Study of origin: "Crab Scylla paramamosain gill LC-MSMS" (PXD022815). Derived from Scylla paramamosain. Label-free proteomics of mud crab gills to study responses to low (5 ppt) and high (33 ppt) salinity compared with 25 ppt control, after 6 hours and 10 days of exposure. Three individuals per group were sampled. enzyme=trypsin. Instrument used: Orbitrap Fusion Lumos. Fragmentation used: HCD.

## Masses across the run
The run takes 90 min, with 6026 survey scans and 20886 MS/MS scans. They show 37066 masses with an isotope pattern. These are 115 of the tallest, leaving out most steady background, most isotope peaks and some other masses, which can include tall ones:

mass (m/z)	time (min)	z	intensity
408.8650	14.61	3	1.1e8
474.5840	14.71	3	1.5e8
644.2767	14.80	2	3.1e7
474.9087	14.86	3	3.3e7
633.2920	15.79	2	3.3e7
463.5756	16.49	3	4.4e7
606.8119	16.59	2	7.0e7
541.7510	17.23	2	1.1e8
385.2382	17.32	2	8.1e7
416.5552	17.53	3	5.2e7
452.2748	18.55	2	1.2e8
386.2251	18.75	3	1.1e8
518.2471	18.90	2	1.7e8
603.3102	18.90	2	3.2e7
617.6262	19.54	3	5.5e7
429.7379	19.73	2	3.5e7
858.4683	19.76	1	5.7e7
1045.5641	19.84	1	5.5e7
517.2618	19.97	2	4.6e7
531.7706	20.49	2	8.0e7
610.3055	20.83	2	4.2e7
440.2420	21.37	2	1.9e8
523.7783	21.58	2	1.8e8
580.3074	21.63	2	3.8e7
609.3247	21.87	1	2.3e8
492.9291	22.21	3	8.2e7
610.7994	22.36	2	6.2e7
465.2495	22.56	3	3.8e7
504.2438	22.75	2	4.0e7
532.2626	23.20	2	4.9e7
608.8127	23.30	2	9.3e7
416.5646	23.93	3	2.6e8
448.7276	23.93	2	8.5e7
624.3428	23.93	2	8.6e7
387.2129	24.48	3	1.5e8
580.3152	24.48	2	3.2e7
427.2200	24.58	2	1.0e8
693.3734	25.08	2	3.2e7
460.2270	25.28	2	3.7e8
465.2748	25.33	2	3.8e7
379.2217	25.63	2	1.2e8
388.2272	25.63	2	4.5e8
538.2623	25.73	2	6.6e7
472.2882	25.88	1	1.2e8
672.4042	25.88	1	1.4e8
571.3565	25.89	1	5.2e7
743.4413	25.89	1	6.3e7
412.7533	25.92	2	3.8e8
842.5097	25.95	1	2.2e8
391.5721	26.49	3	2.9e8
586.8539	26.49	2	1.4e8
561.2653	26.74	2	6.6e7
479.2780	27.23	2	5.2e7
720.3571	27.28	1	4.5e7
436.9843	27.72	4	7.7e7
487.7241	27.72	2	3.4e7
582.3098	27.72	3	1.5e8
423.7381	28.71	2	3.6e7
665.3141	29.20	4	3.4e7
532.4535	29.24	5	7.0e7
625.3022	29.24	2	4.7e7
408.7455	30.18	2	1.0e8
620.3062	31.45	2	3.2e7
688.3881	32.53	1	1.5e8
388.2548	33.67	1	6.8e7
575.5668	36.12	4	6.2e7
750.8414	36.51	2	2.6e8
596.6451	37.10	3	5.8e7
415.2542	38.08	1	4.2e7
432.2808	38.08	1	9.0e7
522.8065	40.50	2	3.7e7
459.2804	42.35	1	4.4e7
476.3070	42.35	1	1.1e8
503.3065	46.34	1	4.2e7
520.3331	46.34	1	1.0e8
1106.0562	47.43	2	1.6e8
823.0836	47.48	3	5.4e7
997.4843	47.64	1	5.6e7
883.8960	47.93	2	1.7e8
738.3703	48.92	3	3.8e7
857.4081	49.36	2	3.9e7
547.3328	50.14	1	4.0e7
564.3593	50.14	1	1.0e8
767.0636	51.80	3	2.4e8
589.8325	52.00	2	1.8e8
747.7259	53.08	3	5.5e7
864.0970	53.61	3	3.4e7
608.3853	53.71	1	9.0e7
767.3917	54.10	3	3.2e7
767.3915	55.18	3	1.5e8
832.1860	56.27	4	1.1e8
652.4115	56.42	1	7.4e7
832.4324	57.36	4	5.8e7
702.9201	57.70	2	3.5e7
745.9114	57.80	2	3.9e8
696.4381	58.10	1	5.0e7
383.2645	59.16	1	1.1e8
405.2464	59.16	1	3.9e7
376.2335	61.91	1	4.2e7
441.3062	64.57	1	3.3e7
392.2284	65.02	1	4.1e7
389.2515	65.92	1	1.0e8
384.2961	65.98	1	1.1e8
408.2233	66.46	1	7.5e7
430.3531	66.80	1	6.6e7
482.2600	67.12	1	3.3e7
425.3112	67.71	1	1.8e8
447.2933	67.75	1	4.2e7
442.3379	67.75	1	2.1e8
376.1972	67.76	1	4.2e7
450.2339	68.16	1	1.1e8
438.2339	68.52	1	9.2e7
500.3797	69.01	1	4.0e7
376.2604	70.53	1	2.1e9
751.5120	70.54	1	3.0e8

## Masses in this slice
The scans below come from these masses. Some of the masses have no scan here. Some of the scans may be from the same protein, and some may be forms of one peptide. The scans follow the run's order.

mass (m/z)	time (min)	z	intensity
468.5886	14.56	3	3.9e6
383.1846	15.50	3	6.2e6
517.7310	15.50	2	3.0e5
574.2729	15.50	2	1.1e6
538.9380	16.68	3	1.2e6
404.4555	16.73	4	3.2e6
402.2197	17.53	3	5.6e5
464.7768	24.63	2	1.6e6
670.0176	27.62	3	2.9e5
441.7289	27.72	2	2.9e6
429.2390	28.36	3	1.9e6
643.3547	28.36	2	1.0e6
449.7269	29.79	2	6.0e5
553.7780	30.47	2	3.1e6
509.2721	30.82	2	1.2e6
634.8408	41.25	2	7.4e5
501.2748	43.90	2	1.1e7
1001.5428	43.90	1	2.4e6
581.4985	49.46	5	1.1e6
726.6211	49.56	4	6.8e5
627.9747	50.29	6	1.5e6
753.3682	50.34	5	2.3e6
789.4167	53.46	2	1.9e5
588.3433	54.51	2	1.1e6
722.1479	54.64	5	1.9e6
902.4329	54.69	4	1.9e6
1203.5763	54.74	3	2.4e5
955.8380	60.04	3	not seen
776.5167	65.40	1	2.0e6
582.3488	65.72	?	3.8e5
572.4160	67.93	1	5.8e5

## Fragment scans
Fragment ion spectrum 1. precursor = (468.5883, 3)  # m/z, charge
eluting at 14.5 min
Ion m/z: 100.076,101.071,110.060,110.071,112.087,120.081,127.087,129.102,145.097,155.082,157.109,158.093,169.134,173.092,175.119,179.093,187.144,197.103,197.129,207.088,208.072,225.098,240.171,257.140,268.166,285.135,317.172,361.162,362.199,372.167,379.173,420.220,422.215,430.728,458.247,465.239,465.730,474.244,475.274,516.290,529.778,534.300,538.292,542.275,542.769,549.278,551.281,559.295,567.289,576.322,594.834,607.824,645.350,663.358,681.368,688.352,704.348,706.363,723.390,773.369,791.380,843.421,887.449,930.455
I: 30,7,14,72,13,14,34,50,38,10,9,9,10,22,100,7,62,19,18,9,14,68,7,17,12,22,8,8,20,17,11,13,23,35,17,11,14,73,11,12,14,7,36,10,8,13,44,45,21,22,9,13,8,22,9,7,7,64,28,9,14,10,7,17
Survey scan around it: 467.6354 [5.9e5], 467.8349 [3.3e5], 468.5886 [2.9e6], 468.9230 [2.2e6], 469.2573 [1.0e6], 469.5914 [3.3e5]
Hits: none found

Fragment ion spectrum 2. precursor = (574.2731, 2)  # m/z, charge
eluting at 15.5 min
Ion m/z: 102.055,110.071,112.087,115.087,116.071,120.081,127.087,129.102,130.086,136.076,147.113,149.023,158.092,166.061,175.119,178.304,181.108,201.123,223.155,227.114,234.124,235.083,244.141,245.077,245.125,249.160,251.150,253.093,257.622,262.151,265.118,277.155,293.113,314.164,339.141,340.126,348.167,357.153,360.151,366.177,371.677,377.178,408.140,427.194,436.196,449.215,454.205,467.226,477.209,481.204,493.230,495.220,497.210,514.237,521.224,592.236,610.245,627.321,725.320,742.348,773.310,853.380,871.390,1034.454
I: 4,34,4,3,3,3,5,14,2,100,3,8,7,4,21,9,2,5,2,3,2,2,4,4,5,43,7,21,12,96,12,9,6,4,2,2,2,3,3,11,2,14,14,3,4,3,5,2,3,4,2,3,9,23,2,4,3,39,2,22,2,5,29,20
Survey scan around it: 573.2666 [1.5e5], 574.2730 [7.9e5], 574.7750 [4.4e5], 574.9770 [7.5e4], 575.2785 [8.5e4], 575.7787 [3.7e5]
Hits:
#1 IYEDIHDSR [near certain]
From: Tyrosinase copper-binding domain-containing protein (O3P69_015327, A0AAW0T520)
Annotation: 102.055 -> Imm-E | 110.071 -> Imm-H | 112.087 -> Imm-R-NH3 | 136.076 -> Imm-Y | 158.092 -> y1-NH3 | 175.119 -> y1 | 223.155 -> int. IH-CO | 244.141 -> y2-H2O | 245.077 -> int. ED | 245.125 -> y2-NH3 | 249.160 -> a2 | 251.150 -> int. IH | 253.093 -> int. HD | 257.622 -> y4^2 | 262.151 -> y2 | 265.118 -> int. YE-CO | 277.155 -> b2 | 293.113 -> int. YE | 314.164 -> y5^2 | 340.126 -> int. HDS | 360.151 -> y3-NH3 | 366.177 -> int. DIH | 371.677 -> y6^2 | 377.178 -> y3 | 408.140 -> int. YED | 427.194 -> y7-H2O^2 | 436.196 -> y7^2 | 481.204 -> int. DIHD | 493.230 -> a4 | 495.220 -> int. EDIH | 497.210 -> y4-NH3 | 514.237 -> y4 | 521.224 -> b4 | 627.321 -> y5 | 725.320 -> y6-NH3 | 742.348 -> y6 | 853.380 -> y7-H2O | 871.390 -> y7 | 1034.454 -> y8

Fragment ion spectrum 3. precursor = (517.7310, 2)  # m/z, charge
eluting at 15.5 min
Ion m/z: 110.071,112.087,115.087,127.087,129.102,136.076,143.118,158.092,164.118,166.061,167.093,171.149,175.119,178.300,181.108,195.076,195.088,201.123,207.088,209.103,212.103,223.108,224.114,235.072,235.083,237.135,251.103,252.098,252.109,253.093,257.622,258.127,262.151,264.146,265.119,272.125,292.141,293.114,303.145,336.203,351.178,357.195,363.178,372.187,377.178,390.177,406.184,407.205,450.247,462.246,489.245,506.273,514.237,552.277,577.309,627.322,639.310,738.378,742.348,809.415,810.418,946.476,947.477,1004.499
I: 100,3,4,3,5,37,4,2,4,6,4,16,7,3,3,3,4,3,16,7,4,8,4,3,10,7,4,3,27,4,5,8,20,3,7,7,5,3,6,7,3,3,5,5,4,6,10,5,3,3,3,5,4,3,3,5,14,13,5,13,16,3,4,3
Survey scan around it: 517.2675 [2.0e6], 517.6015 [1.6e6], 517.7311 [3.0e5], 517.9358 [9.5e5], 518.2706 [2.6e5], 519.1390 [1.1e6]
Compared with scan 2, this peptide measures about 113.08 Da lighter. The two peak together, so the shorter may have broken off the longer in the ion source. Shared peaks include scan 2's y1, y2, y3, y4, y4^2, y5 and y6.
Hits:
#1 YEDIHDSR [very likely]
From: Tyrosinase copper-binding domain-containing protein (O3P69_015327, A0AAW0T520)
Annotation: 110.071 -> Imm-H | 112.087 -> Imm-R-NH3 | 136.076 -> Imm-Y | 158.092 -> y1-NH3 | 175.119 -> y1 | 257.622 -> y4^2 | 262.151 -> y2 | 265.119 -> a2 | 293.114 -> b2 | 377.178 -> y3 | 514.237 -> y4 | 627.322 -> y5 | 742.348 -> y6

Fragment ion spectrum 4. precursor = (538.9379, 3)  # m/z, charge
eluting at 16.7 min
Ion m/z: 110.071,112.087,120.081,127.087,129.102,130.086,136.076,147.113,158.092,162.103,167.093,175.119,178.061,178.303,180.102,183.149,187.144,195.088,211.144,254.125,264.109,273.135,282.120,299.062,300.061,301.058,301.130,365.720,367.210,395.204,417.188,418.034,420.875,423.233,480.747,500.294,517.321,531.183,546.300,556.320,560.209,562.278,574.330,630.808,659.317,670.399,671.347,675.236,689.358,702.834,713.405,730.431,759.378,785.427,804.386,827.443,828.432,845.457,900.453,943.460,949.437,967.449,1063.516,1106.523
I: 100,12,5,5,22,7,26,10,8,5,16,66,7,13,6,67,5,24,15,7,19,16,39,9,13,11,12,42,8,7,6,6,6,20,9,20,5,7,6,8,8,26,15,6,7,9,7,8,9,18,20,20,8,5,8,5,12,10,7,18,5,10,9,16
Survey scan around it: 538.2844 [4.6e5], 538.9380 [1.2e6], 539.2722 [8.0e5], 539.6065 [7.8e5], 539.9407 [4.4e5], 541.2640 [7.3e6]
Hits:
#1 PLSGHYDDGGVSVRR [near certain]
From: Tyrosinase copper-binding domain-containing protein (O3P69_015327, A0AAW0T520)
Annotation: 110.071 -> Imm-H | 112.087 -> Imm-R-NH3 | 136.076 -> Imm-Y | 158.092 -> y1-NH3 | 167.093 -> int. GH-CO | 175.119 -> y1 | 183.149 -> a2 | 195.088 -> int. GH | 211.144 -> b2 | 264.109 -> int. SGH-H2O | 273.135 -> int. HY-CO | 282.120 -> int. SGH | 301.130 -> int. HY | 365.720 -> y7^2 | 395.204 -> int. LSGH | 423.233 -> y8^2 | 480.747 -> y9^2 | 500.294 -> y4-NH3 | 517.321 -> y4 | 531.183 -> int. HYDD | 562.278 -> y10^2 | 630.808 -> y11^2 | 659.317 -> y12^2 | 702.834 -> y13^2 | 713.405 -> y7-NH3 | 730.431 -> y7 | 759.378 -> y14^2 | 827.443 -> y8-H2O | 828.432 -> y8-NH3 | 845.457 -> y8 | 943.460 -> y9-NH3 | 1106.523 -> y10-NH3

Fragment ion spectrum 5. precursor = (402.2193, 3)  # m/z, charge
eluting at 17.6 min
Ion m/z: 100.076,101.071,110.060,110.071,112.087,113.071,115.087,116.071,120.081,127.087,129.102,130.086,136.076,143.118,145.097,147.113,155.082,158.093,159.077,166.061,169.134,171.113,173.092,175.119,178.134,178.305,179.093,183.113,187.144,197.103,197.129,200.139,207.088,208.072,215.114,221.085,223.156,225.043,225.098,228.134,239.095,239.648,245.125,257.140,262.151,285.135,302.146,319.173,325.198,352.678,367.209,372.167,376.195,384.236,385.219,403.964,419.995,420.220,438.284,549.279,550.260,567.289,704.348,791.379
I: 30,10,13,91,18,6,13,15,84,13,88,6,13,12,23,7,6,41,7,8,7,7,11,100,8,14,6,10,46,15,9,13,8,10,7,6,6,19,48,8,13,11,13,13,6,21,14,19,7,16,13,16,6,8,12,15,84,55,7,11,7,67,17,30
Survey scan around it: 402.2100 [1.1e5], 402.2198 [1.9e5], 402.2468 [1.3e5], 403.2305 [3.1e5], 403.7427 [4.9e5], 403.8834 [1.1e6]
Hits:
#1 ATIKSHFTGSR [near certain]
From: Tyrosinase copper-binding domain-containing protein (O3P69_015327, A0AAW0T520)
Annotation: 110.071 -> Imm-H | 112.087 -> Imm-R-NH3 | 120.081 -> Imm-F | 145.097 -> a2 | 155.082 -> b2-H2O | 158.093 -> y1-NH3 | 159.077 -> int. TG | 173.092 -> b2 | 175.119 -> y1 | 197.103 -> int. SH-CO | 207.088 -> int. SH-H2O | 225.098 -> int. SH | 245.125 -> y2-NH3 | 257.140 -> int. HF-CO | 262.151 -> y2 | 285.135 -> int. HF | 302.146 -> y3-NH3 | 319.173 -> y3 | 352.678 -> y6^2 | 372.167 -> int. SHF | 420.220 -> y4 | 549.279 -> y5-H2O | 550.260 -> y5-NH3 | 567.289 -> y5 | 704.348 -> y6 | 791.379 -> y7

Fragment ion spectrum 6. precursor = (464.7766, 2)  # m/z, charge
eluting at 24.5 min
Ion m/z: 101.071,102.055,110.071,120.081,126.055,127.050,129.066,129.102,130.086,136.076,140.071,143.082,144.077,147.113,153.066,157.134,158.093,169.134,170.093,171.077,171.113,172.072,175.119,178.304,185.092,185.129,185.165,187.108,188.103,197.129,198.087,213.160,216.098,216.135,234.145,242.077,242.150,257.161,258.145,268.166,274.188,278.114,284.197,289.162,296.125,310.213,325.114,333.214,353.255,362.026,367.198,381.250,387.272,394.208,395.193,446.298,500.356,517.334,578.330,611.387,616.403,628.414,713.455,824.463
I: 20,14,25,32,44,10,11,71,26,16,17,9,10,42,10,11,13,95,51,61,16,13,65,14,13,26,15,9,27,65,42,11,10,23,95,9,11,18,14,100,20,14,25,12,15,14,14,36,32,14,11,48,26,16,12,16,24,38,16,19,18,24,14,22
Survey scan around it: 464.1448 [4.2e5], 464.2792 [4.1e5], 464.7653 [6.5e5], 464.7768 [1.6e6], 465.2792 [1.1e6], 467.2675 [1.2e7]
Hits:
#1 QSPVALVSK [near certain]
From: Alpha-carbonic anhydrase domain-containing protein (O3P69_006337, A0AAW0U5N0)
Annotation: 101.071 -> a1 | 129.102 -> y1-H2O | 130.086 -> y1-NH3 | 147.113 -> y1 | 188.103 -> a2 | 198.087 -> b2-H2O | 216.098 -> b2 | 216.135 -> y2-H2O | 234.145 -> y2 | 268.166 -> int. PVA | 284.197 -> int. VAL | 296.125 -> b3-NH3 | 333.214 -> y3 | 381.250 -> int. PVAL | 394.208 -> b4-H2O | 395.193 -> b4-NH3 | 446.298 -> y4 | 517.334 -> y5 | 578.330 -> b6-H2O | 616.403 -> y6 | 713.455 -> y7

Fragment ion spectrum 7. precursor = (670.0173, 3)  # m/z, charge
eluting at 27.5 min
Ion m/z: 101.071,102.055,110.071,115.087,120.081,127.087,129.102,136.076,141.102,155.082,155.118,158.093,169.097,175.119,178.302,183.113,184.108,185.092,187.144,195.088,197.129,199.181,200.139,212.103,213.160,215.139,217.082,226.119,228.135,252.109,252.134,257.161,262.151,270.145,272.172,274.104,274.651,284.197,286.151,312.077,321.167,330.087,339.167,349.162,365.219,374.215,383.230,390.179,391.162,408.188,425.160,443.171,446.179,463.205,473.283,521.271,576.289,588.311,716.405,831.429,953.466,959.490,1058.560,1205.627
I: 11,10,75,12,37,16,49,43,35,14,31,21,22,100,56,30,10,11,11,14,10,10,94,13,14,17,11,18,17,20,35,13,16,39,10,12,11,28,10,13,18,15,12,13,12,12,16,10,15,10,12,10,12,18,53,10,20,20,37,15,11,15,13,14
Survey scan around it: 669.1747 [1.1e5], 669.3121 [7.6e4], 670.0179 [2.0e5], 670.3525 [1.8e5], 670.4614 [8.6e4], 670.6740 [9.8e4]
Hits:
#1 NIPGGHNLFVQDKDVAQR [near certain]
From: CLIC N-terminal domain-containing protein (O3P69_008440, A0AAW0SLK4)
Annotation: 101.071 -> Imm-Q | 110.071 -> Imm-H | 120.081 -> Imm-F | 158.093 -> y1-NH3 | 175.119 -> y1 | 200.139 -> a2 | 212.103 -> int. PGG | 228.135 -> b2 | 252.109 -> int. GGH | 286.151 -> y2-NH3 | 349.162 -> int. PGGH | 374.215 -> y3 | 463.205 -> int. PGGHN | 473.283 -> y4 | 521.271 -> y9-NH3^2 | 576.289 -> b6 | 588.311 -> y5 | 716.405 -> y6 | 831.429 -> y7 | 959.490 -> y8 | 1058.560 -> y9 | 1205.627 -> y10

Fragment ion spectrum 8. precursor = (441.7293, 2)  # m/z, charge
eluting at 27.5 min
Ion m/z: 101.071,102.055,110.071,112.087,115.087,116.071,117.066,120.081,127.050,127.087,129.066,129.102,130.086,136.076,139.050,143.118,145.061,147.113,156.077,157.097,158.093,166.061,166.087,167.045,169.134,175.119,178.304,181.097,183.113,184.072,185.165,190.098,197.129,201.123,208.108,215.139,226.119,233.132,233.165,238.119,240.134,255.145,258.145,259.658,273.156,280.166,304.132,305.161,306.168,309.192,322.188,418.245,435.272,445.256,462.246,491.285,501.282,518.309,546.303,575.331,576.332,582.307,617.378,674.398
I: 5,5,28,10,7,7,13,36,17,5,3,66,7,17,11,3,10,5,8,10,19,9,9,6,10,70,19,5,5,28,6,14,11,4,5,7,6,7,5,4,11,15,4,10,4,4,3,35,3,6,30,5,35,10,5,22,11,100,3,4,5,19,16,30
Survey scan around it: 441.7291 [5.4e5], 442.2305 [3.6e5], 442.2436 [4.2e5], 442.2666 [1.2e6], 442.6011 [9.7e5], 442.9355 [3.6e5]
Hits:
#1 GSGVM[Oxidation]IFR [near certain]
From: Persulfide dioxygenase ETHE1, mitochondrial (O3P69_005751, A0AAW0UA82)
Annotation: 112.087 -> Imm-R-NH3 | 117.066 -> a2 | 120.081 -> Imm-F | 127.050 -> b2-H2O | 145.061 -> b2 | 158.093 -> y1-NH3 | 175.119 -> y1 | 184.072 -> b3-H2O | 304.132 -> int. GVM[Oxidation] | 305.161 -> y2-NH3 | 322.188 -> y2 | 418.245 -> y3-NH3 | 435.272 -> y3 | 518.309 -> y4-CH4SO | 582.307 -> y4 | 617.378 -> y5-CH4SO | 674.398 -> y6-CH4SO

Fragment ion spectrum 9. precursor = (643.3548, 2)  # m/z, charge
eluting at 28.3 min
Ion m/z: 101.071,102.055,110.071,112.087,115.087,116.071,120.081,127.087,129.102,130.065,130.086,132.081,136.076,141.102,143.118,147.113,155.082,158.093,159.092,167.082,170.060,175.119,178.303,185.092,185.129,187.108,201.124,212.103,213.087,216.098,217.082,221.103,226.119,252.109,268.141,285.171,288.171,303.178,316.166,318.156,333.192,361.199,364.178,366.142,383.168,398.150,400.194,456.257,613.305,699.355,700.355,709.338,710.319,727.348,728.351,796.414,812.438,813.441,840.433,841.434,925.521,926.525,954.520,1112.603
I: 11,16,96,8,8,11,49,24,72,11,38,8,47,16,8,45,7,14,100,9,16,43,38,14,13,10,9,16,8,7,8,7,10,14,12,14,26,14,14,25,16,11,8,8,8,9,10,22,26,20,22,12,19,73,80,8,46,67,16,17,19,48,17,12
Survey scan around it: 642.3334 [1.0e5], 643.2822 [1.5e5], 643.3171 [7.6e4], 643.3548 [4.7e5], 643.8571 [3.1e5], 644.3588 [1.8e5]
Hits:
#1 QRDVNNILWK [near certain]
From: Tyrosinase copper-binding domain-containing protein (O3P69_015327, A0AAW0T520)
Annotation: 101.071 -> a1 | 112.087 -> Imm-R-NH3 | 129.102 -> y1-H2O | 130.086 -> y1-NH3 | 147.113 -> y1 | 159.092 -> Imm-W | 268.141 -> b2-NH3 | 285.171 -> b2 | 316.166 -> y2-NH3 | 333.192 -> y2 | 364.178 -> b6^2 | 383.168 -> b3-NH3 | 400.194 -> b3 | 613.305 -> b5 | 699.355 -> a6 | 709.338 -> b6-H2O | 710.319 -> b6-NH3 | 727.348 -> b6 | 812.438 -> a7 | 840.433 -> b7 | 841.434 -> b7 isotope

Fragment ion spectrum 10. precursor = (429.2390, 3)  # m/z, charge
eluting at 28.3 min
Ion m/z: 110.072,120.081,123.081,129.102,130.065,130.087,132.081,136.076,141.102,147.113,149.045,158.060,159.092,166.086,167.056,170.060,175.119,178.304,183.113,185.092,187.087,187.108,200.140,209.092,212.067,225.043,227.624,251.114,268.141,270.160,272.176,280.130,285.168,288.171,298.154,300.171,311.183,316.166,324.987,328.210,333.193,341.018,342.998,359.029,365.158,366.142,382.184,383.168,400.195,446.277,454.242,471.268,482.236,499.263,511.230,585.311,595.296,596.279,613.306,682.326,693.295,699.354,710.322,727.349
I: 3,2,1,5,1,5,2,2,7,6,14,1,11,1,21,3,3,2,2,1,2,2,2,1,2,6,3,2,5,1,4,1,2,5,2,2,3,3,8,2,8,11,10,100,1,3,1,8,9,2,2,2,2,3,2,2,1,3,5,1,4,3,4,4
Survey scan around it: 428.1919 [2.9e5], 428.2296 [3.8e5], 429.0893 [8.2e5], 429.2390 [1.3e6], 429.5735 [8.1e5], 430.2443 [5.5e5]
Same neutral mass as scan 9, in a different charge state and at about the same time. The peaks in common include that scan's b2, b3, b5, b6, y1 and y2.
Hits:
#1 QRDVNNILWK [near certain]
From: Tyrosinase copper-binding domain-containing protein (O3P69_015327, A0AAW0T520)
Annotation: 129.102 -> y1-H2O | 130.087 -> y1-NH3 | 147.113 -> y1 | 159.092 -> Imm-W | 268.141 -> b2-NH3 | 285.168 -> b2 | 298.154 -> b5-H2O^2 | 316.166 -> y2-NH3 | 333.193 -> y2 | 382.184 -> b3-H2O | 383.168 -> b3-NH3 | 400.195 -> b3 | 446.277 -> y3 | 471.268 -> a4 | 482.236 -> b4-NH3 | 499.263 -> b4 | 585.311 -> a5 | 595.296 -> b5-H2O | 596.279 -> b5-NH3 | 613.306 -> b5 | 699.354 -> a6 | 710.322 -> b6-NH3 | 727.349 -> b6

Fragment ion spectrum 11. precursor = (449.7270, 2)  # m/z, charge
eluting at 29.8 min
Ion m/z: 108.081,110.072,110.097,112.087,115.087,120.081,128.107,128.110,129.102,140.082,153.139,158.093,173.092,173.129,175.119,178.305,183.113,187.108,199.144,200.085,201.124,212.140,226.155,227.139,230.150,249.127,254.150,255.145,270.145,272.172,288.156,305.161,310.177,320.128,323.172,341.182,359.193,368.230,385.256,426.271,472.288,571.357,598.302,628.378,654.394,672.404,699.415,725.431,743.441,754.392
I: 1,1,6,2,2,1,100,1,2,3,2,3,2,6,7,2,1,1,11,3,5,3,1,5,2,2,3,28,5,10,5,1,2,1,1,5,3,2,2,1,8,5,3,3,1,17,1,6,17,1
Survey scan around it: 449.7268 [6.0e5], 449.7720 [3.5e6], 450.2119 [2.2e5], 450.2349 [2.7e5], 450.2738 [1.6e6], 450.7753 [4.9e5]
Hits:
#1 GSGVM[Dioxidation]IFR [toss-up]
From: Persulfide dioxygenase ETHE1, mitochondrial (O3P69_005751, A0AAW0UA82), if the peptide is right
Annotation: 112.087 -> Imm-R-NH3 | 120.081 -> Imm-F | 158.093 -> y1-NH3 | 175.119 -> y1 | 305.161 -> y2-NH3 | 598.302 -> y4 | 754.392 -> y6

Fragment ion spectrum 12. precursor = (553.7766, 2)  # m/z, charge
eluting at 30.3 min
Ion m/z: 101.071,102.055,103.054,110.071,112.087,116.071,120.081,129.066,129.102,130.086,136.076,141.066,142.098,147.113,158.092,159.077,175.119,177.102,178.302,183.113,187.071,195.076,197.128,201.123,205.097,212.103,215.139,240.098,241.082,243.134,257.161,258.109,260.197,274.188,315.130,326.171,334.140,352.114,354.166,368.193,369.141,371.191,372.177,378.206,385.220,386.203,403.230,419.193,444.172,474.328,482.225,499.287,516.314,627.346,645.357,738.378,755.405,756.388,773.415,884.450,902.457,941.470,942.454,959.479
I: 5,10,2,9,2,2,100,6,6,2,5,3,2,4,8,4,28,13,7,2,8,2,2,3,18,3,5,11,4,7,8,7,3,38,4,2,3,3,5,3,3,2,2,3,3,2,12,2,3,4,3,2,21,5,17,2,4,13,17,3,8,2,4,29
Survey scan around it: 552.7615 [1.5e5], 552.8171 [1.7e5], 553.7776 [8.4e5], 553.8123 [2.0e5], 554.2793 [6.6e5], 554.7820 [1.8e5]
Hits:
#1 FGEQELEVR [near certain]
From: Persulfide dioxygenase ETHE1, mitochondrial (O3P69_005751, A0AAW0UA82)
Annotation: 101.071 -> Imm-Q | 102.055 -> Imm-E | 112.087 -> Imm-R-NH3 | 120.081 -> Imm-F | 158.092 -> y1-NH3 | 159.077 -> int. GE-CO | 175.119 -> y1 | 177.102 -> a2 | 187.071 -> int. GE | 205.097 -> b2 | 215.139 -> int. EL-CO | 240.098 -> int. EQ-H2O | 243.134 -> int. EL | 257.161 -> y2-NH3 | 258.109 -> int. EQ | 274.188 -> y2 | 315.130 -> int. GEQ | 334.140 -> b3 | 354.166 -> int. ELE-H2O | 371.191 -> int. QEL | 372.177 -> int. ELE | 378.206 -> y6-H2O^2 | 385.220 -> y3-H2O | 386.203 -> y3-NH3 | 403.230 -> y3 | 444.172 -> int. GEQE | 499.287 -> y4-NH3 | 516.314 -> y4 | 627.346 -> y5-H2O | 645.357 -> y5 | 755.405 -> y6-H2O | 756.388 -> y6-NH3 | 773.415 -> y6 | 884.450 -> y7-H2O | 902.457 -> y7 | 941.470 -> y8-H2O | 942.454 -> y8-NH3 | 959.479 -> y8

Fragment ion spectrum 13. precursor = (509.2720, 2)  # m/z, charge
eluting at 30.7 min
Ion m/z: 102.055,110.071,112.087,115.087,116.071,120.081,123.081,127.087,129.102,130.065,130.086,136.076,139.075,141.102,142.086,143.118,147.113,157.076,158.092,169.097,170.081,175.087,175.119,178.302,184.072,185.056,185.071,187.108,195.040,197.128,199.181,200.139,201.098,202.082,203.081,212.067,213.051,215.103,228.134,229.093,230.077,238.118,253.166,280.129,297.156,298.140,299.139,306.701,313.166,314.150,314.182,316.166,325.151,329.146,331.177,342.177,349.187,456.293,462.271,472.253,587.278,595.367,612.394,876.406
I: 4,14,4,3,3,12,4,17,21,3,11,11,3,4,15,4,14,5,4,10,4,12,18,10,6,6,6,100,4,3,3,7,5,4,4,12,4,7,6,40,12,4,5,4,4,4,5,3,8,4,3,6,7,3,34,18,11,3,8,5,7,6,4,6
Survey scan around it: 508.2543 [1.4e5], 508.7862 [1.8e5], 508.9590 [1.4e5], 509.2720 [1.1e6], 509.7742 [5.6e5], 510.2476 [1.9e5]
Hits:
#1 DVNNILW[Oxidation]K [toss-up]
From: Tyrosinase copper-binding domain-containing protein (O3P69_015327, A0AAW0T520), if the peptide is right
Annotation: 129.102 -> y1-H2O | 130.086 -> y1-NH3 | 147.113 -> y1 | 187.108 -> a2 | 215.103 -> b2 | 329.146 -> b3 | 331.177 -> y2-H2O | 342.177 -> int. NNI | 349.187 -> y2 | 462.271 -> y3

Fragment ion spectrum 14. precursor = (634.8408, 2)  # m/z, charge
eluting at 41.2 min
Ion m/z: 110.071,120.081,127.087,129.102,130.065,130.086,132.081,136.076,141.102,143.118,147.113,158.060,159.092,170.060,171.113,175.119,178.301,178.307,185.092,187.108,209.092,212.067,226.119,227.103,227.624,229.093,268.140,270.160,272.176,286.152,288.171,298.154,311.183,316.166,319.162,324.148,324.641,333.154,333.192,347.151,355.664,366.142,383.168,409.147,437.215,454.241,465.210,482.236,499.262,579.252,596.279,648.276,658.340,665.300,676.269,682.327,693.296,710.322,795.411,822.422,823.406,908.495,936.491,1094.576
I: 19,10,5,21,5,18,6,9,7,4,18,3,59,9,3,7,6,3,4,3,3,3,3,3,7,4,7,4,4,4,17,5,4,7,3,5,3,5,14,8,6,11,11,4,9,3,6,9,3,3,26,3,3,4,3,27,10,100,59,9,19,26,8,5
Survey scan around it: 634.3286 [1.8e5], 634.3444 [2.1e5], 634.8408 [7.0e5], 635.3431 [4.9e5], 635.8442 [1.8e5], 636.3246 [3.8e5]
Against scan 9, the neutral mass is about 17.03 Da lighter. Recurring here: scan 9's y1 and y2. Shifted by that mass, divided by the ion's charge: scan 9's b2 to 268.140, b3 to 383.168, b5 to 596.279, b6 to 710.322, b6^2 to 355.664.
Hits:
#1 [Gln->pyro-Glu]-QRDVNNILWK [near certain]
From: Tyrosinase copper-binding domain-containing protein (O3P69_015327, A0AAW0T520)
Annotation: 129.102 -> y1-H2O | 130.086 -> y1-NH3 | 147.113 -> y1 | 159.092 -> Imm-W | 229.093 -> int. NN | 268.140 -> b2 | 316.166 -> y2-NH3 | 333.192 -> y2 | 347.151 -> b6-NH3^2 | 355.664 -> b6^2 | 366.142 -> b3-NH3 | 383.168 -> b3 | 454.241 -> a4 | 465.210 -> b4-NH3 | 482.236 -> b4 | 579.252 -> b5-NH3 | 596.279 -> b5 | 682.327 -> a6 | 693.296 -> b6-NH3 | 710.322 -> b6 | 795.411 -> a7 | 823.406 -> b7 | 908.495 -> a8 | 936.491 -> b8

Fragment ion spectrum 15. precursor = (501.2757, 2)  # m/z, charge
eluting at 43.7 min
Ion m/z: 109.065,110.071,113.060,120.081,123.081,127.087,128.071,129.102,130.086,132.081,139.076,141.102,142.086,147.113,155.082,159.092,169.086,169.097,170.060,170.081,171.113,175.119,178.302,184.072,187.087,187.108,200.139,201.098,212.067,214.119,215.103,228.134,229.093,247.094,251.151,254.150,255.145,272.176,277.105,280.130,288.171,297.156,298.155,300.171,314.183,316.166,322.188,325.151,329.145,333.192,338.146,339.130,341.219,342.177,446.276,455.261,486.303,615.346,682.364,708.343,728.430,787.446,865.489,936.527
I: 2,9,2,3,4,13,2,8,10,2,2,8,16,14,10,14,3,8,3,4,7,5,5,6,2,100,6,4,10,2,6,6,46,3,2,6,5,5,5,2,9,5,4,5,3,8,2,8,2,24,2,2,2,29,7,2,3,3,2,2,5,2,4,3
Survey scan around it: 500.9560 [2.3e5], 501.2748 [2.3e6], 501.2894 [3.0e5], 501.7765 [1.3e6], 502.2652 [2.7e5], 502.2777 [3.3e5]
Relative to scan 9, this peptide measures about 284.16 Da lighter. The peaks in common include that scan's y1 and y2. Moved by the same mass: scan 9's b5 to 329.145 (b3 here).
Hits:
#1 DVNNILWK [near certain]
From: Tyrosinase copper-binding domain-containing protein (O3P69_015327, A0AAW0T520)
Annotation: 129.102 -> y1-H2O | 130.086 -> y1-NH3 | 147.113 -> y1 | 159.092 -> Imm-W | 187.108 -> a2 | 215.103 -> b2 | 316.166 -> y2-NH3 | 329.145 -> b3 | 333.192 -> y2 | 341.219 -> int. NIL | 342.177 -> int. NNI | 446.276 -> y3 | 455.261 -> int. NNIL | 787.446 -> y6

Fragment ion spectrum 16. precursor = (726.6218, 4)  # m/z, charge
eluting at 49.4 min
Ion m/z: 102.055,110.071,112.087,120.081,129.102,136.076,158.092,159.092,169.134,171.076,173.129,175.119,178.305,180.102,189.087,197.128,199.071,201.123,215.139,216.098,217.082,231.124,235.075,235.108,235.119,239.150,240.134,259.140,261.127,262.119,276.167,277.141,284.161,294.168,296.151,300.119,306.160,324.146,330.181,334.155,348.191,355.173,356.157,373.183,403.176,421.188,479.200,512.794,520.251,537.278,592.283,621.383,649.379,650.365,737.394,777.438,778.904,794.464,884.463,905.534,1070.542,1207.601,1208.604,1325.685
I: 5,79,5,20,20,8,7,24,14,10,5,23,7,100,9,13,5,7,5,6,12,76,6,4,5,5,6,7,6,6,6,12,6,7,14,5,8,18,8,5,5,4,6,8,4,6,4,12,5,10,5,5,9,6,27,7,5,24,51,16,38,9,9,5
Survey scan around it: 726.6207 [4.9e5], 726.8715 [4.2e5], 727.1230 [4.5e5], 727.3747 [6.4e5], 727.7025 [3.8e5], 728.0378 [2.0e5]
Hits:
#1 LM[Oxidation]SELSDHRLLEQKHWFSLFNTR [very likely]
From: Tyrosinase copper-binding domain-containing protein (O3P69_015327, A0AAW0T520)
Annotation: 102.055 -> Imm-E | 110.071 -> Imm-H | 112.087 -> Imm-R-NH3 | 120.081 -> Imm-F | 158.092 -> y1-NH3 | 159.092 -> Imm-W | 175.119 -> y1 | 197.128 -> b2-CH4SO | 259.140 -> y2-NH3 | 261.127 -> b2 | 276.167 -> y2 | 284.161 -> b3-CH4SO | 330.181 -> int. FSL-H2O | 348.191 -> int. FSL | 373.183 -> y3-NH3 | 403.176 -> int. WFS-H2O | 421.188 -> int. WFS | 520.251 -> y4-NH3 | 537.278 -> y4 | 650.365 -> y5 | 737.394 -> y6 | 884.463 -> y7 | 1070.542 -> y8 | 1207.601 -> y9 | 1208.604 -> y9 isotope

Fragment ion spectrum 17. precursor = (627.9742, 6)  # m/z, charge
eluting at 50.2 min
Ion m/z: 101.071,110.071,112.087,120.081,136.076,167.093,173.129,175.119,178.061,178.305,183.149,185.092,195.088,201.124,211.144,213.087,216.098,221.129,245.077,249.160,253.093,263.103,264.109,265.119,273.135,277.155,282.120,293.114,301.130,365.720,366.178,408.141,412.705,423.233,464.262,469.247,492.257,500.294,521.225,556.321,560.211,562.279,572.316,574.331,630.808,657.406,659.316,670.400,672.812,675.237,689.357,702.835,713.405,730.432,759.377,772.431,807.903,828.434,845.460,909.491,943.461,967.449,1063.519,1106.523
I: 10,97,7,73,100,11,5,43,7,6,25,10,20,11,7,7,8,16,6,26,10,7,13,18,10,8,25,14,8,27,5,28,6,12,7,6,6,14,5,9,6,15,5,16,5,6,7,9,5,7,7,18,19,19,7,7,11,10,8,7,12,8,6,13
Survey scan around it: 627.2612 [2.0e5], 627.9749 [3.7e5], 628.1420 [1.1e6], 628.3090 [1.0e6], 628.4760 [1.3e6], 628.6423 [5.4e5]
Relative to scan 4, this peptide measures about 2148.01 Da heavier. Shared peaks include scan 4's y7^2, y8, y8^2, y10^2, y11^2, y12^2, y13^2 and y14^2.
Hits:
#1 IYEDIHDSRLQSLSQTFDPLSGHYDDGGVSVRR [very likely]
From: Tyrosinase copper-binding domain-containing protein (O3P69_015327, A0AAW0T520)
Annotation: 101.071 -> Imm-Q | 110.071 -> Imm-H | 112.087 -> Imm-R-NH3 | 120.081 -> Imm-F | 136.076 -> Imm-Y | 167.093 -> int. GH-CO | 173.129 -> int. SL-CO | 175.119 -> y1 | 183.149 -> int. PL-CO | 185.092 -> int. DP-CO | 195.088 -> int. GH | 201.124 -> int. SL | 211.144 -> int. PL | 213.087 -> int. DP | 216.098 -> int. QS | 245.077 -> int. ED | 249.160 -> a2 | 253.093 -> int. HD | 263.103 -> int. FD | 264.109 -> int. SGH-H2O | 265.119 -> int. YE-CO | 273.135 -> int. HY-CO | 277.155 -> b2 | 282.120 -> int. SGH | 293.114 -> int. YE | 301.130 -> int. HY | 365.720 -> y7^2 | 366.178 -> int. DIH | 408.141 -> int. YED | 423.233 -> y8^2 | 492.257 -> int. PLSGH | 500.294 -> y4-NH3 | 521.225 -> b4 | 562.279 -> y10^2 | 630.808 -> y11^2 | 659.316 -> y12^2 | 702.835 -> y13^2 | 713.405 -> y7-NH3 | 730.432 -> y7 | 759.377 -> y14^2 | 807.903 -> y15^2 | 828.434 -> y8-NH3 | 845.460 -> y8 | 943.461 -> y9-NH3 | 1106.523 -> y10-NH3

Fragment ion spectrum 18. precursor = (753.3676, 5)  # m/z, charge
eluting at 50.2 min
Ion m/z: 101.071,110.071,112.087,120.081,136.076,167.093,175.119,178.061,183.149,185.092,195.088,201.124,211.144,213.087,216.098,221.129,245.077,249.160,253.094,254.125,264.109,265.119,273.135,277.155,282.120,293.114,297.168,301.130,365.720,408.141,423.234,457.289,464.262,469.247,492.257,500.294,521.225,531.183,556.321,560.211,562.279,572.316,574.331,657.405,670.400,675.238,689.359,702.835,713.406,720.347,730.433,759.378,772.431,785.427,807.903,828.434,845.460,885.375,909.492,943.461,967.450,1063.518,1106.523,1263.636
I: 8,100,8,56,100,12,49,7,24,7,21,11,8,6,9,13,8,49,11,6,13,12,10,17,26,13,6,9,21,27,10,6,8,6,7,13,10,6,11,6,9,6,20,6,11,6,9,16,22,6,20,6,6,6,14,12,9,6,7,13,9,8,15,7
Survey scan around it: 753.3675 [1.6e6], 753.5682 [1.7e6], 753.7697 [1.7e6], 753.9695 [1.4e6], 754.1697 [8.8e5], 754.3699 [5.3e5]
Same neutral mass as scan 17, in a different charge state and at about the same time. The peaks in common include scan 17's y7, y7^2, y8, y8^2, y10^2, y13^2, y14^2 and y15^2.
Hits:
#1 IYEDIHDSRLQSLSQTFDPLSGHYDDGGVSVRR [very likely]
From: Tyrosinase copper-binding domain-containing protein (O3P69_015327, A0AAW0T520)
Annotation: 101.071 -> Imm-Q | 110.071 -> Imm-H | 112.087 -> Imm-R-NH3 | 120.081 -> Imm-F | 136.076 -> Imm-Y | 167.093 -> int. GH-CO | 175.119 -> y1 | 183.149 -> int. PL-CO | 185.092 -> int. DP-CO | 195.088 -> int. GH | 201.124 -> int. SL | 211.144 -> int. PL | 213.087 -> int. DP | 216.098 -> int. QS | 245.077 -> int. ED | 249.160 -> a2 | 253.094 -> int. HD | 264.109 -> int. SGH-H2O | 265.119 -> int. YE-CO | 273.135 -> int. HY-CO | 277.155 -> b2 | 282.120 -> int. SGH | 293.114 -> int. YE | 301.130 -> int. HY | 365.720 -> y7^2 | 408.141 -> int. YED | 423.234 -> y8^2 | 492.257 -> int. PLSGH | 500.294 -> y4-NH3 | 521.225 -> b4 | 531.183 -> int. HYDD | 562.279 -> y10^2 | 702.835 -> y13^2 | 713.406 -> y7-NH3 | 720.347 -> b12-H2O^2 | 730.433 -> y7 | 759.378 -> y14^2 | 807.903 -> y15^2 | 828.434 -> y8-NH3 | 845.460 -> y8 | 943.461 -> y9-NH3 | 1106.523 -> y10-NH3

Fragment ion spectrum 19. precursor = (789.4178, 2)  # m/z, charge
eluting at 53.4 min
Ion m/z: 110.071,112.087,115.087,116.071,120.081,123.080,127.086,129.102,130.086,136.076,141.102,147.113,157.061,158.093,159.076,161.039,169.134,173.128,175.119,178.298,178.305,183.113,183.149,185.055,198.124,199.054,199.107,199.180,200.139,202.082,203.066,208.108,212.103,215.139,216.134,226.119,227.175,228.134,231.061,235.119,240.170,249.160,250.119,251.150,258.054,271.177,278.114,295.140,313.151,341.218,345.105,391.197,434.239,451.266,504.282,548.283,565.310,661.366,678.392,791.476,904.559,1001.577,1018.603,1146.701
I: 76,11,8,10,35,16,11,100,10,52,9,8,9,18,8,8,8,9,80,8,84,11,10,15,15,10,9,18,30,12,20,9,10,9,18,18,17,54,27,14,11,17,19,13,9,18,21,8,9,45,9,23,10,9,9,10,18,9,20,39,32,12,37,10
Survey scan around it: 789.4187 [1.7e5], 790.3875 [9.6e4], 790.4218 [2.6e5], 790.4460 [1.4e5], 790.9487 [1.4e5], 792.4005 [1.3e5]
Hits:
#1 DDNSKNILLNYLR [near certain]
From: CLIC N-terminal domain-containing protein (O3P69_008440, A0AAW0SLK4)
Annotation: 112.087 -> Imm-R-NH3 | 136.076 -> Imm-Y | 158.093 -> y1-NH3 | 175.119 -> y1 | 203.066 -> a2 | 231.061 -> b2 | 271.177 -> y2-NH3 | 341.218 -> int. NIL | 345.105 -> b3 | 391.197 -> int. LNY | 434.239 -> y3-NH3 | 451.266 -> y3 | 504.282 -> int. LLNY | 548.283 -> y4-NH3 | 565.310 -> y4 | 661.366 -> y5-NH3 | 678.392 -> y5 | 791.476 -> y6 | 904.559 -> y7 | 1001.577 -> y8-NH3 | 1018.603 -> y8 | 1146.701 -> y9

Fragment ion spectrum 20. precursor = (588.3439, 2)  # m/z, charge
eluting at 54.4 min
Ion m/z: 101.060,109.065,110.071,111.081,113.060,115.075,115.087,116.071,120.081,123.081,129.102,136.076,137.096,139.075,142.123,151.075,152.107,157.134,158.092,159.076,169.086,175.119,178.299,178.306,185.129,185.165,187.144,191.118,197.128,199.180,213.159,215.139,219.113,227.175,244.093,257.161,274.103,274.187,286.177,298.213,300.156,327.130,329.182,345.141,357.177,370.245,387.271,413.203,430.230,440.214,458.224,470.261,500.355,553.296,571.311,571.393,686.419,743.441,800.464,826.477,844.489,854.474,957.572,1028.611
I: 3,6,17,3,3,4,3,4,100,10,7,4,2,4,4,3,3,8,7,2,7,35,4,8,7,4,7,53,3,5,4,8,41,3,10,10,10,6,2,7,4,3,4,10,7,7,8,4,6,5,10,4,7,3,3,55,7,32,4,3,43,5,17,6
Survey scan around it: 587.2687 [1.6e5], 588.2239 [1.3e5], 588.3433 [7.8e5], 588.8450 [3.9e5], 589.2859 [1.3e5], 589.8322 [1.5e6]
Hits:
#1 FALTGDALLVR [near certain]
From: Persulfide dioxygenase ETHE1, mitochondrial (O3P69_005751, A0AAW0UA82)
Annotation: 120.081 -> Imm-F | 157.134 -> int. AL-CO | 158.092 -> y1-NH3 | 159.076 -> int. TG | 175.119 -> y1 | 185.129 -> int. AL | 185.165 -> int. LV-CO | 187.144 -> int. LT-CO | 191.118 -> a2 | 197.128 -> int. LT-H2O | 199.180 -> int. LL-CO | 213.159 -> int. LV | 215.139 -> int. LT | 219.113 -> b2 | 227.175 -> int. LL | 244.093 -> int. GDA | 257.161 -> y2-NH3 | 274.103 -> int. TGD | 274.187 -> y2 | 286.177 -> int. ALT | 298.213 -> int. ALL | 300.156 -> int. DAL | 345.141 -> int. TGDA | 357.177 -> int. GDAL | 370.245 -> y3-NH3 | 387.271 -> y3 | 500.355 -> y4 | 571.393 -> y5 | 686.419 -> y6 | 743.441 -> y7 | 826.477 -> y8-H2O | 844.489 -> y8 | 957.572 -> y9 | 1028.611 -> y10

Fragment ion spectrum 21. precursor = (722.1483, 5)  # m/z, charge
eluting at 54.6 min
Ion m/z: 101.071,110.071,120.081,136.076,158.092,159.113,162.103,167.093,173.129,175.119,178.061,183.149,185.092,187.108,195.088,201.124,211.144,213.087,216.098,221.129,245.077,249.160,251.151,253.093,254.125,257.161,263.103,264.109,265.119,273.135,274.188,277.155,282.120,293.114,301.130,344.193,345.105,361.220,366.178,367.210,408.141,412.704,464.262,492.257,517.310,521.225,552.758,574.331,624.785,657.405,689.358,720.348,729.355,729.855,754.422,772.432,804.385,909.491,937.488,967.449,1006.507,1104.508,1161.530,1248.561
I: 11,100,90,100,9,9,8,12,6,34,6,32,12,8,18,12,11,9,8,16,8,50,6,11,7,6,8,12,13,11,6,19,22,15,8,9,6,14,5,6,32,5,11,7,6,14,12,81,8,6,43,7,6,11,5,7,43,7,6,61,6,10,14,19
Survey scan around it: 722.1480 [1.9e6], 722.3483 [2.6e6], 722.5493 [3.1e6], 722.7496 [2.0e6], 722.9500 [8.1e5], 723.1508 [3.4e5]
Relative to scan 17, the neutral mass is about 156.10 Da lighter. Shared peaks include scan 17's b2, b4 and y1. Moved by the same mass, divided by the ion's charge: that scan's y7 to 574.331 (y6 here), y8 to 689.358 (y7 here), y11^2 to 552.758 (y10^2 here), y13^2 to 624.785 (y12^2 here), y15^2 to 729.855 (y14^2 here).
Hits:
#1 IYEDIHDSRLQSLSQTFDPLSGHYDDGGVSVR [very likely]
From: Tyrosinase copper-binding domain-containing protein (O3P69_015327, A0AAW0T520)
Annotation: 101.071 -> Imm-Q | 110.071 -> Imm-H | 120.081 -> Imm-F | 136.076 -> Imm-Y | 158.092 -> y1-NH3 | 159.113 -> int. VS-CO | 167.093 -> int. GH-CO | 173.129 -> int. SL-CO | 175.119 -> y1 | 183.149 -> int. PL-CO | 185.092 -> int. DP-CO | 187.108 -> int. VS | 195.088 -> int. GH | 201.124 -> int. SL | 211.144 -> int. PL | 213.087 -> int. DP | 216.098 -> int. QS | 245.077 -> int. ED | 249.160 -> a2 | 251.151 -> int. IH | 253.093 -> int. HD | 257.161 -> y2-NH3 | 263.103 -> int. FD | 264.109 -> int. SGH-H2O | 265.119 -> int. YE-CO | 273.135 -> int. HY-CO | 274.188 -> y2 | 277.155 -> b2 | 282.120 -> int. SGH | 293.114 -> int. YE | 301.130 -> int. HY | 344.193 -> y3-NH3 | 345.105 -> int. DDGG | 361.220 -> y3 | 366.178 -> int. DIH | 408.141 -> int. YED | 492.257 -> int. PLSGH | 517.310 -> y5 | 521.225 -> b4 | 552.758 -> y10^2 | 574.331 -> y6 | 624.785 -> y12^2 | 689.358 -> y7 | 720.348 -> b12-H2O^2 | 729.355 -> b12^2 | 729.855 -> y14^2 | 804.385 -> y8 | 967.449 -> y9 | 1104.508 -> y10 | 1161.530 -> y11 | 1248.561 -> y12

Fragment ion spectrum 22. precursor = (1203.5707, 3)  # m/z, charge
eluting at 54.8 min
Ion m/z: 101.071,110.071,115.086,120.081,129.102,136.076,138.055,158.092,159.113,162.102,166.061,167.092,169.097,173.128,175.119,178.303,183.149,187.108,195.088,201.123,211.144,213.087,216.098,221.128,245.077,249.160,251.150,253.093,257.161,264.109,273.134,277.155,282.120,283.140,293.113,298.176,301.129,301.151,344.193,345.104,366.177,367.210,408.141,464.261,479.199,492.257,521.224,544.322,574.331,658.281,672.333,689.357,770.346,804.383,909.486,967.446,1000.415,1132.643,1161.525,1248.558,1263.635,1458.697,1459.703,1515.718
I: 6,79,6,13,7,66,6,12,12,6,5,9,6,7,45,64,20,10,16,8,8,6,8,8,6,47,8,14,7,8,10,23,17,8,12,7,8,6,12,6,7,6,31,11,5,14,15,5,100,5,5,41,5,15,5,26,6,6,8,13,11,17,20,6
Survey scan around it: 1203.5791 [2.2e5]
Hits:
#1 IYEDIHDSRLQSLSQ[Deamidated]TFDPLSGHYDDGGVSVR via the M+1 peak [toss-up]
#2 IYEDIHDSRLQ[Deamidated]SLSQTFDPLSGHYDDGGVSVR via the M+1 peak [toss-up]
#3 IYEDIHDSRLQSLSQTFDPLSGHYDDGGVSVR via the M+2 peak [long shot]
A deamidated peptide is hard to tell from a heavier isotope of the unmodified one.
From: Tyrosinase copper-binding domain-containing protein (O3P69_015327, A0AAW0T520)
Annotation for the leading candidate: 101.071 -> Imm-Q | 110.071 -> Imm-H | 120.081 -> Imm-F | 136.076 -> Imm-Y | 158.092 -> y1-NH3 | 159.113 -> int. VS-CO | 167.092 -> int. GH-CO | 169.097 -> int. VS-H2O | 173.128 -> int. SL-CO | 175.119 -> y1 | 183.149 -> int. PL-CO | 187.108 -> int. VS | 195.088 -> int. GH | 201.123 -> int. SL | 211.144 -> int. PL | 213.087 -> int. DP | 216.098 -> int. QS | 245.077 -> int. ED | 249.160 -> a2 | 251.150 -> int. IH | 253.093 -> int. HD | 257.161 -> y2-NH3 | 264.109 -> int. SGH-H2O | 273.134 -> int. HY-CO | 277.155 -> b2 | 282.120 -> int. SGH | 293.113 -> int. YE | 298.176 -> int. PLS | 301.129 -> int. HY | 301.151 -> int. GGVS | 344.193 -> y3-NH3 | 345.104 -> int. DDGG | 366.177 -> int. DIH | 408.141 -> int. YED | 492.257 -> int. PLSGH | 521.224 -> b4 | 574.331 -> y6 | 672.333 -> y7-NH3 | 689.357 -> y7 | 804.383 -> y8 | 967.446 -> y9 | 1161.525 -> y11 | 1248.558 -> y12 | 1458.697 -> y14 | 1459.703 -> y14 isotope

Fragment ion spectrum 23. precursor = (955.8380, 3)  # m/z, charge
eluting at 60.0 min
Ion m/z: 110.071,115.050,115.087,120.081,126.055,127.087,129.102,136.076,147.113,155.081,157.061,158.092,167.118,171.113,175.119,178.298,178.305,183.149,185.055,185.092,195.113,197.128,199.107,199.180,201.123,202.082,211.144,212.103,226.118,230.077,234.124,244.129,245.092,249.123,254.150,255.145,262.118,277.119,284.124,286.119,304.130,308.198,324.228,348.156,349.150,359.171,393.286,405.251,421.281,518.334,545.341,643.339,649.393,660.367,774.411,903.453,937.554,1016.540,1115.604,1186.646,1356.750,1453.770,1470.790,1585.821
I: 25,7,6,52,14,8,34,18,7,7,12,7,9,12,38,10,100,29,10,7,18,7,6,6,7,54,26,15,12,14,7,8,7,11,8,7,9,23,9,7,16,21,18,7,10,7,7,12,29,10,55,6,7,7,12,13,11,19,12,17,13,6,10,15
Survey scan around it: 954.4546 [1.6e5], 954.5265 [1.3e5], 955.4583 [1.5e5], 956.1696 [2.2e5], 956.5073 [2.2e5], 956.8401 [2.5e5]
Hits:
#1 SNFEATPPPILIDNGLAVLENDKIER [near certain]
From: CLIC N-terminal domain-containing protein (O3P69_008440, A0AAW0SLK4)
Annotation: 120.081 -> Imm-F | 158.092 -> y1-NH3 | 175.119 -> y1 | 185.055 -> b2-NH3 | 202.082 -> b2 | 308.198 -> int. PPI | 324.228 -> int. PIL | 348.156 -> int. FEA | 349.150 -> b3 | 405.251 -> int. PPPI | 421.281 -> int. PPIL | 518.334 -> int. PPPIL | 545.341 -> y4 | 643.339 -> y5-NH3 | 649.393 -> int. PPILID | 660.367 -> y5 | 774.411 -> y6 | 903.453 -> y7 | 1016.540 -> y8 | 1115.604 -> y9 | 1186.646 -> y10 | 1356.750 -> y12 | 1453.770 -> y13-NH3 | 1470.790 -> y13 | 1585.821 -> y14

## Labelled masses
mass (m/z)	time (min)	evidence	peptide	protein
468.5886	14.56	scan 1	not assigned	-
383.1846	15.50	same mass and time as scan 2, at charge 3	IYEDIHDSR	Tyrosinase copper-binding domain-containing protein (A0AAW0T520)
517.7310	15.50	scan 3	YEDIHDSR	Tyrosinase copper-binding domain-containing protein (A0AAW0T520)
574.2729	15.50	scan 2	IYEDIHDSR	Tyrosinase copper-binding domain-containing protein (A0AAW0T520)
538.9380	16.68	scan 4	PLSGHYDDGGVSVRR	Tyrosinase copper-binding domain-containing protein (A0AAW0T520)
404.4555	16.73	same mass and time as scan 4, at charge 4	PLSGHYDDGGVSVRR	Tyrosinase copper-binding domain-containing protein (A0AAW0T520)
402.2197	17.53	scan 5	ATIKSHFTGSR	Tyrosinase copper-binding domain-containing protein (A0AAW0T520)
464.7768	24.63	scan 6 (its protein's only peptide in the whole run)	QSPVALVSK	Alpha-carbonic anhydrase domain-containing protein (A0AAW0U5N0) (rests on one peptide)
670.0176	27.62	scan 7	NIPGGHNLFVQDKDVAQR	CLIC N-terminal domain-containing protein (A0AAW0SLK4)
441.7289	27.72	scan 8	GSGVM[Oxidation]IFR	Persulfide dioxygenase ETHE1, mitochondrial (A0AAW0UA82)
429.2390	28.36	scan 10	QRDVNNILWK	Tyrosinase copper-binding domain-containing protein (A0AAW0T520)
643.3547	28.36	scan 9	QRDVNNILWK	Tyrosinase copper-binding domain-containing protein (A0AAW0T520)
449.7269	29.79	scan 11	GSGVM[Dioxidation]IFR (only a guess)	Persulfide dioxygenase ETHE1, mitochondrial (A0AAW0UA82), if the peptide is right
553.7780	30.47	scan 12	FGEQELEVR	Persulfide dioxygenase ETHE1, mitochondrial (A0AAW0UA82)
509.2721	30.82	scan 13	DVNNILW[Oxidation]K (uncertain)	Tyrosinase copper-binding domain-containing protein (A0AAW0T520), if the peptide is right
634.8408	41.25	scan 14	[Gln->pyro-Glu]-QRDVNNILWK	Tyrosinase copper-binding domain-containing protein (A0AAW0T520)
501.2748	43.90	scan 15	DVNNILWK	Tyrosinase copper-binding domain-containing protein (A0AAW0T520)
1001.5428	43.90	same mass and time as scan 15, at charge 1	DVNNILWK	Tyrosinase copper-binding domain-containing protein (A0AAW0T520)
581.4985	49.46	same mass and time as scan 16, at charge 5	LM[Oxidation]SELSDHRLLEQKHWFSLFNTR	Tyrosinase copper-binding domain-containing protein (A0AAW0T520)
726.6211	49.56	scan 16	LM[Oxidation]SELSDHRLLEQKHWFSLFNTR	Tyrosinase copper-binding domain-containing protein (A0AAW0T520)
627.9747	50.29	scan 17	IYEDIHDSRLQSLSQTFDPLSGHYDDGGVSVRR	Tyrosinase copper-binding domain-containing protein (A0AAW0T520)
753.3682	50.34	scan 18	IYEDIHDSRLQSLSQTFDPLSGHYDDGGVSVRR	Tyrosinase copper-binding domain-containing protein (A0AAW0T520)
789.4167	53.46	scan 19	DDNSKNILLNYLR	CLIC N-terminal domain-containing protein (A0AAW0SLK4)
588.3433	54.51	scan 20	FALTGDALLVR	Persulfide dioxygenase ETHE1, mitochondrial (A0AAW0UA82)
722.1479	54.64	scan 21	IYEDIHDSRLQSLSQTFDPLSGHYDDGGVSVR	Tyrosinase copper-binding domain-containing protein (A0AAW0T520)
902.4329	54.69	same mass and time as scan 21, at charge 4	IYEDIHDSRLQSLSQTFDPLSGHYDDGGVSVR	Tyrosinase copper-binding domain-containing protein (A0AAW0T520)
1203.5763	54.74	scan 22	IYEDIHDSRLQSLSQ[Deamidated]TFDPLSGHYDDGGVSVR via the M+1 peak (uncertain)	Tyrosinase copper-binding domain-containing protein (A0AAW0T520)
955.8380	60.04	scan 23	SNFEATPPPILIDNGLAVLENDKIER	CLIC N-terminal domain-containing protein (A0AAW0SLK4)
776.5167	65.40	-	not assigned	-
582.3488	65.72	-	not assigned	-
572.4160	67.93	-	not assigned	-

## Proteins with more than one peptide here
- Scans 2, 3, 4, 5, 9, 10, 14, 15, 16, 17, 18, 21 and 22: 9 peptides of Tyrosinase copper-binding domain-containing protein (O3P69_015327, A0AAW0T520). These scans cover residues 29-94 and 180-190 of its 668 residues. Scan 13 may belong here too.
- Scans 7, 19 and 23: 3 peptides of CLIC N-terminal domain-containing protein (O3P69_008440, A0AAW0SLK4). These scans cover residues 141-166, 171-188 and 204-216 of its 324 residues.
- Scans 8, 12 and 20: 3 peptides of Persulfide dioxygenase ETHE1, mitochondrial (O3P69_005751, A0AAW0UA82). These scans cover residues 66-73, 169-177 and 196-206 of its 300 residues. Scan 11 may belong here too.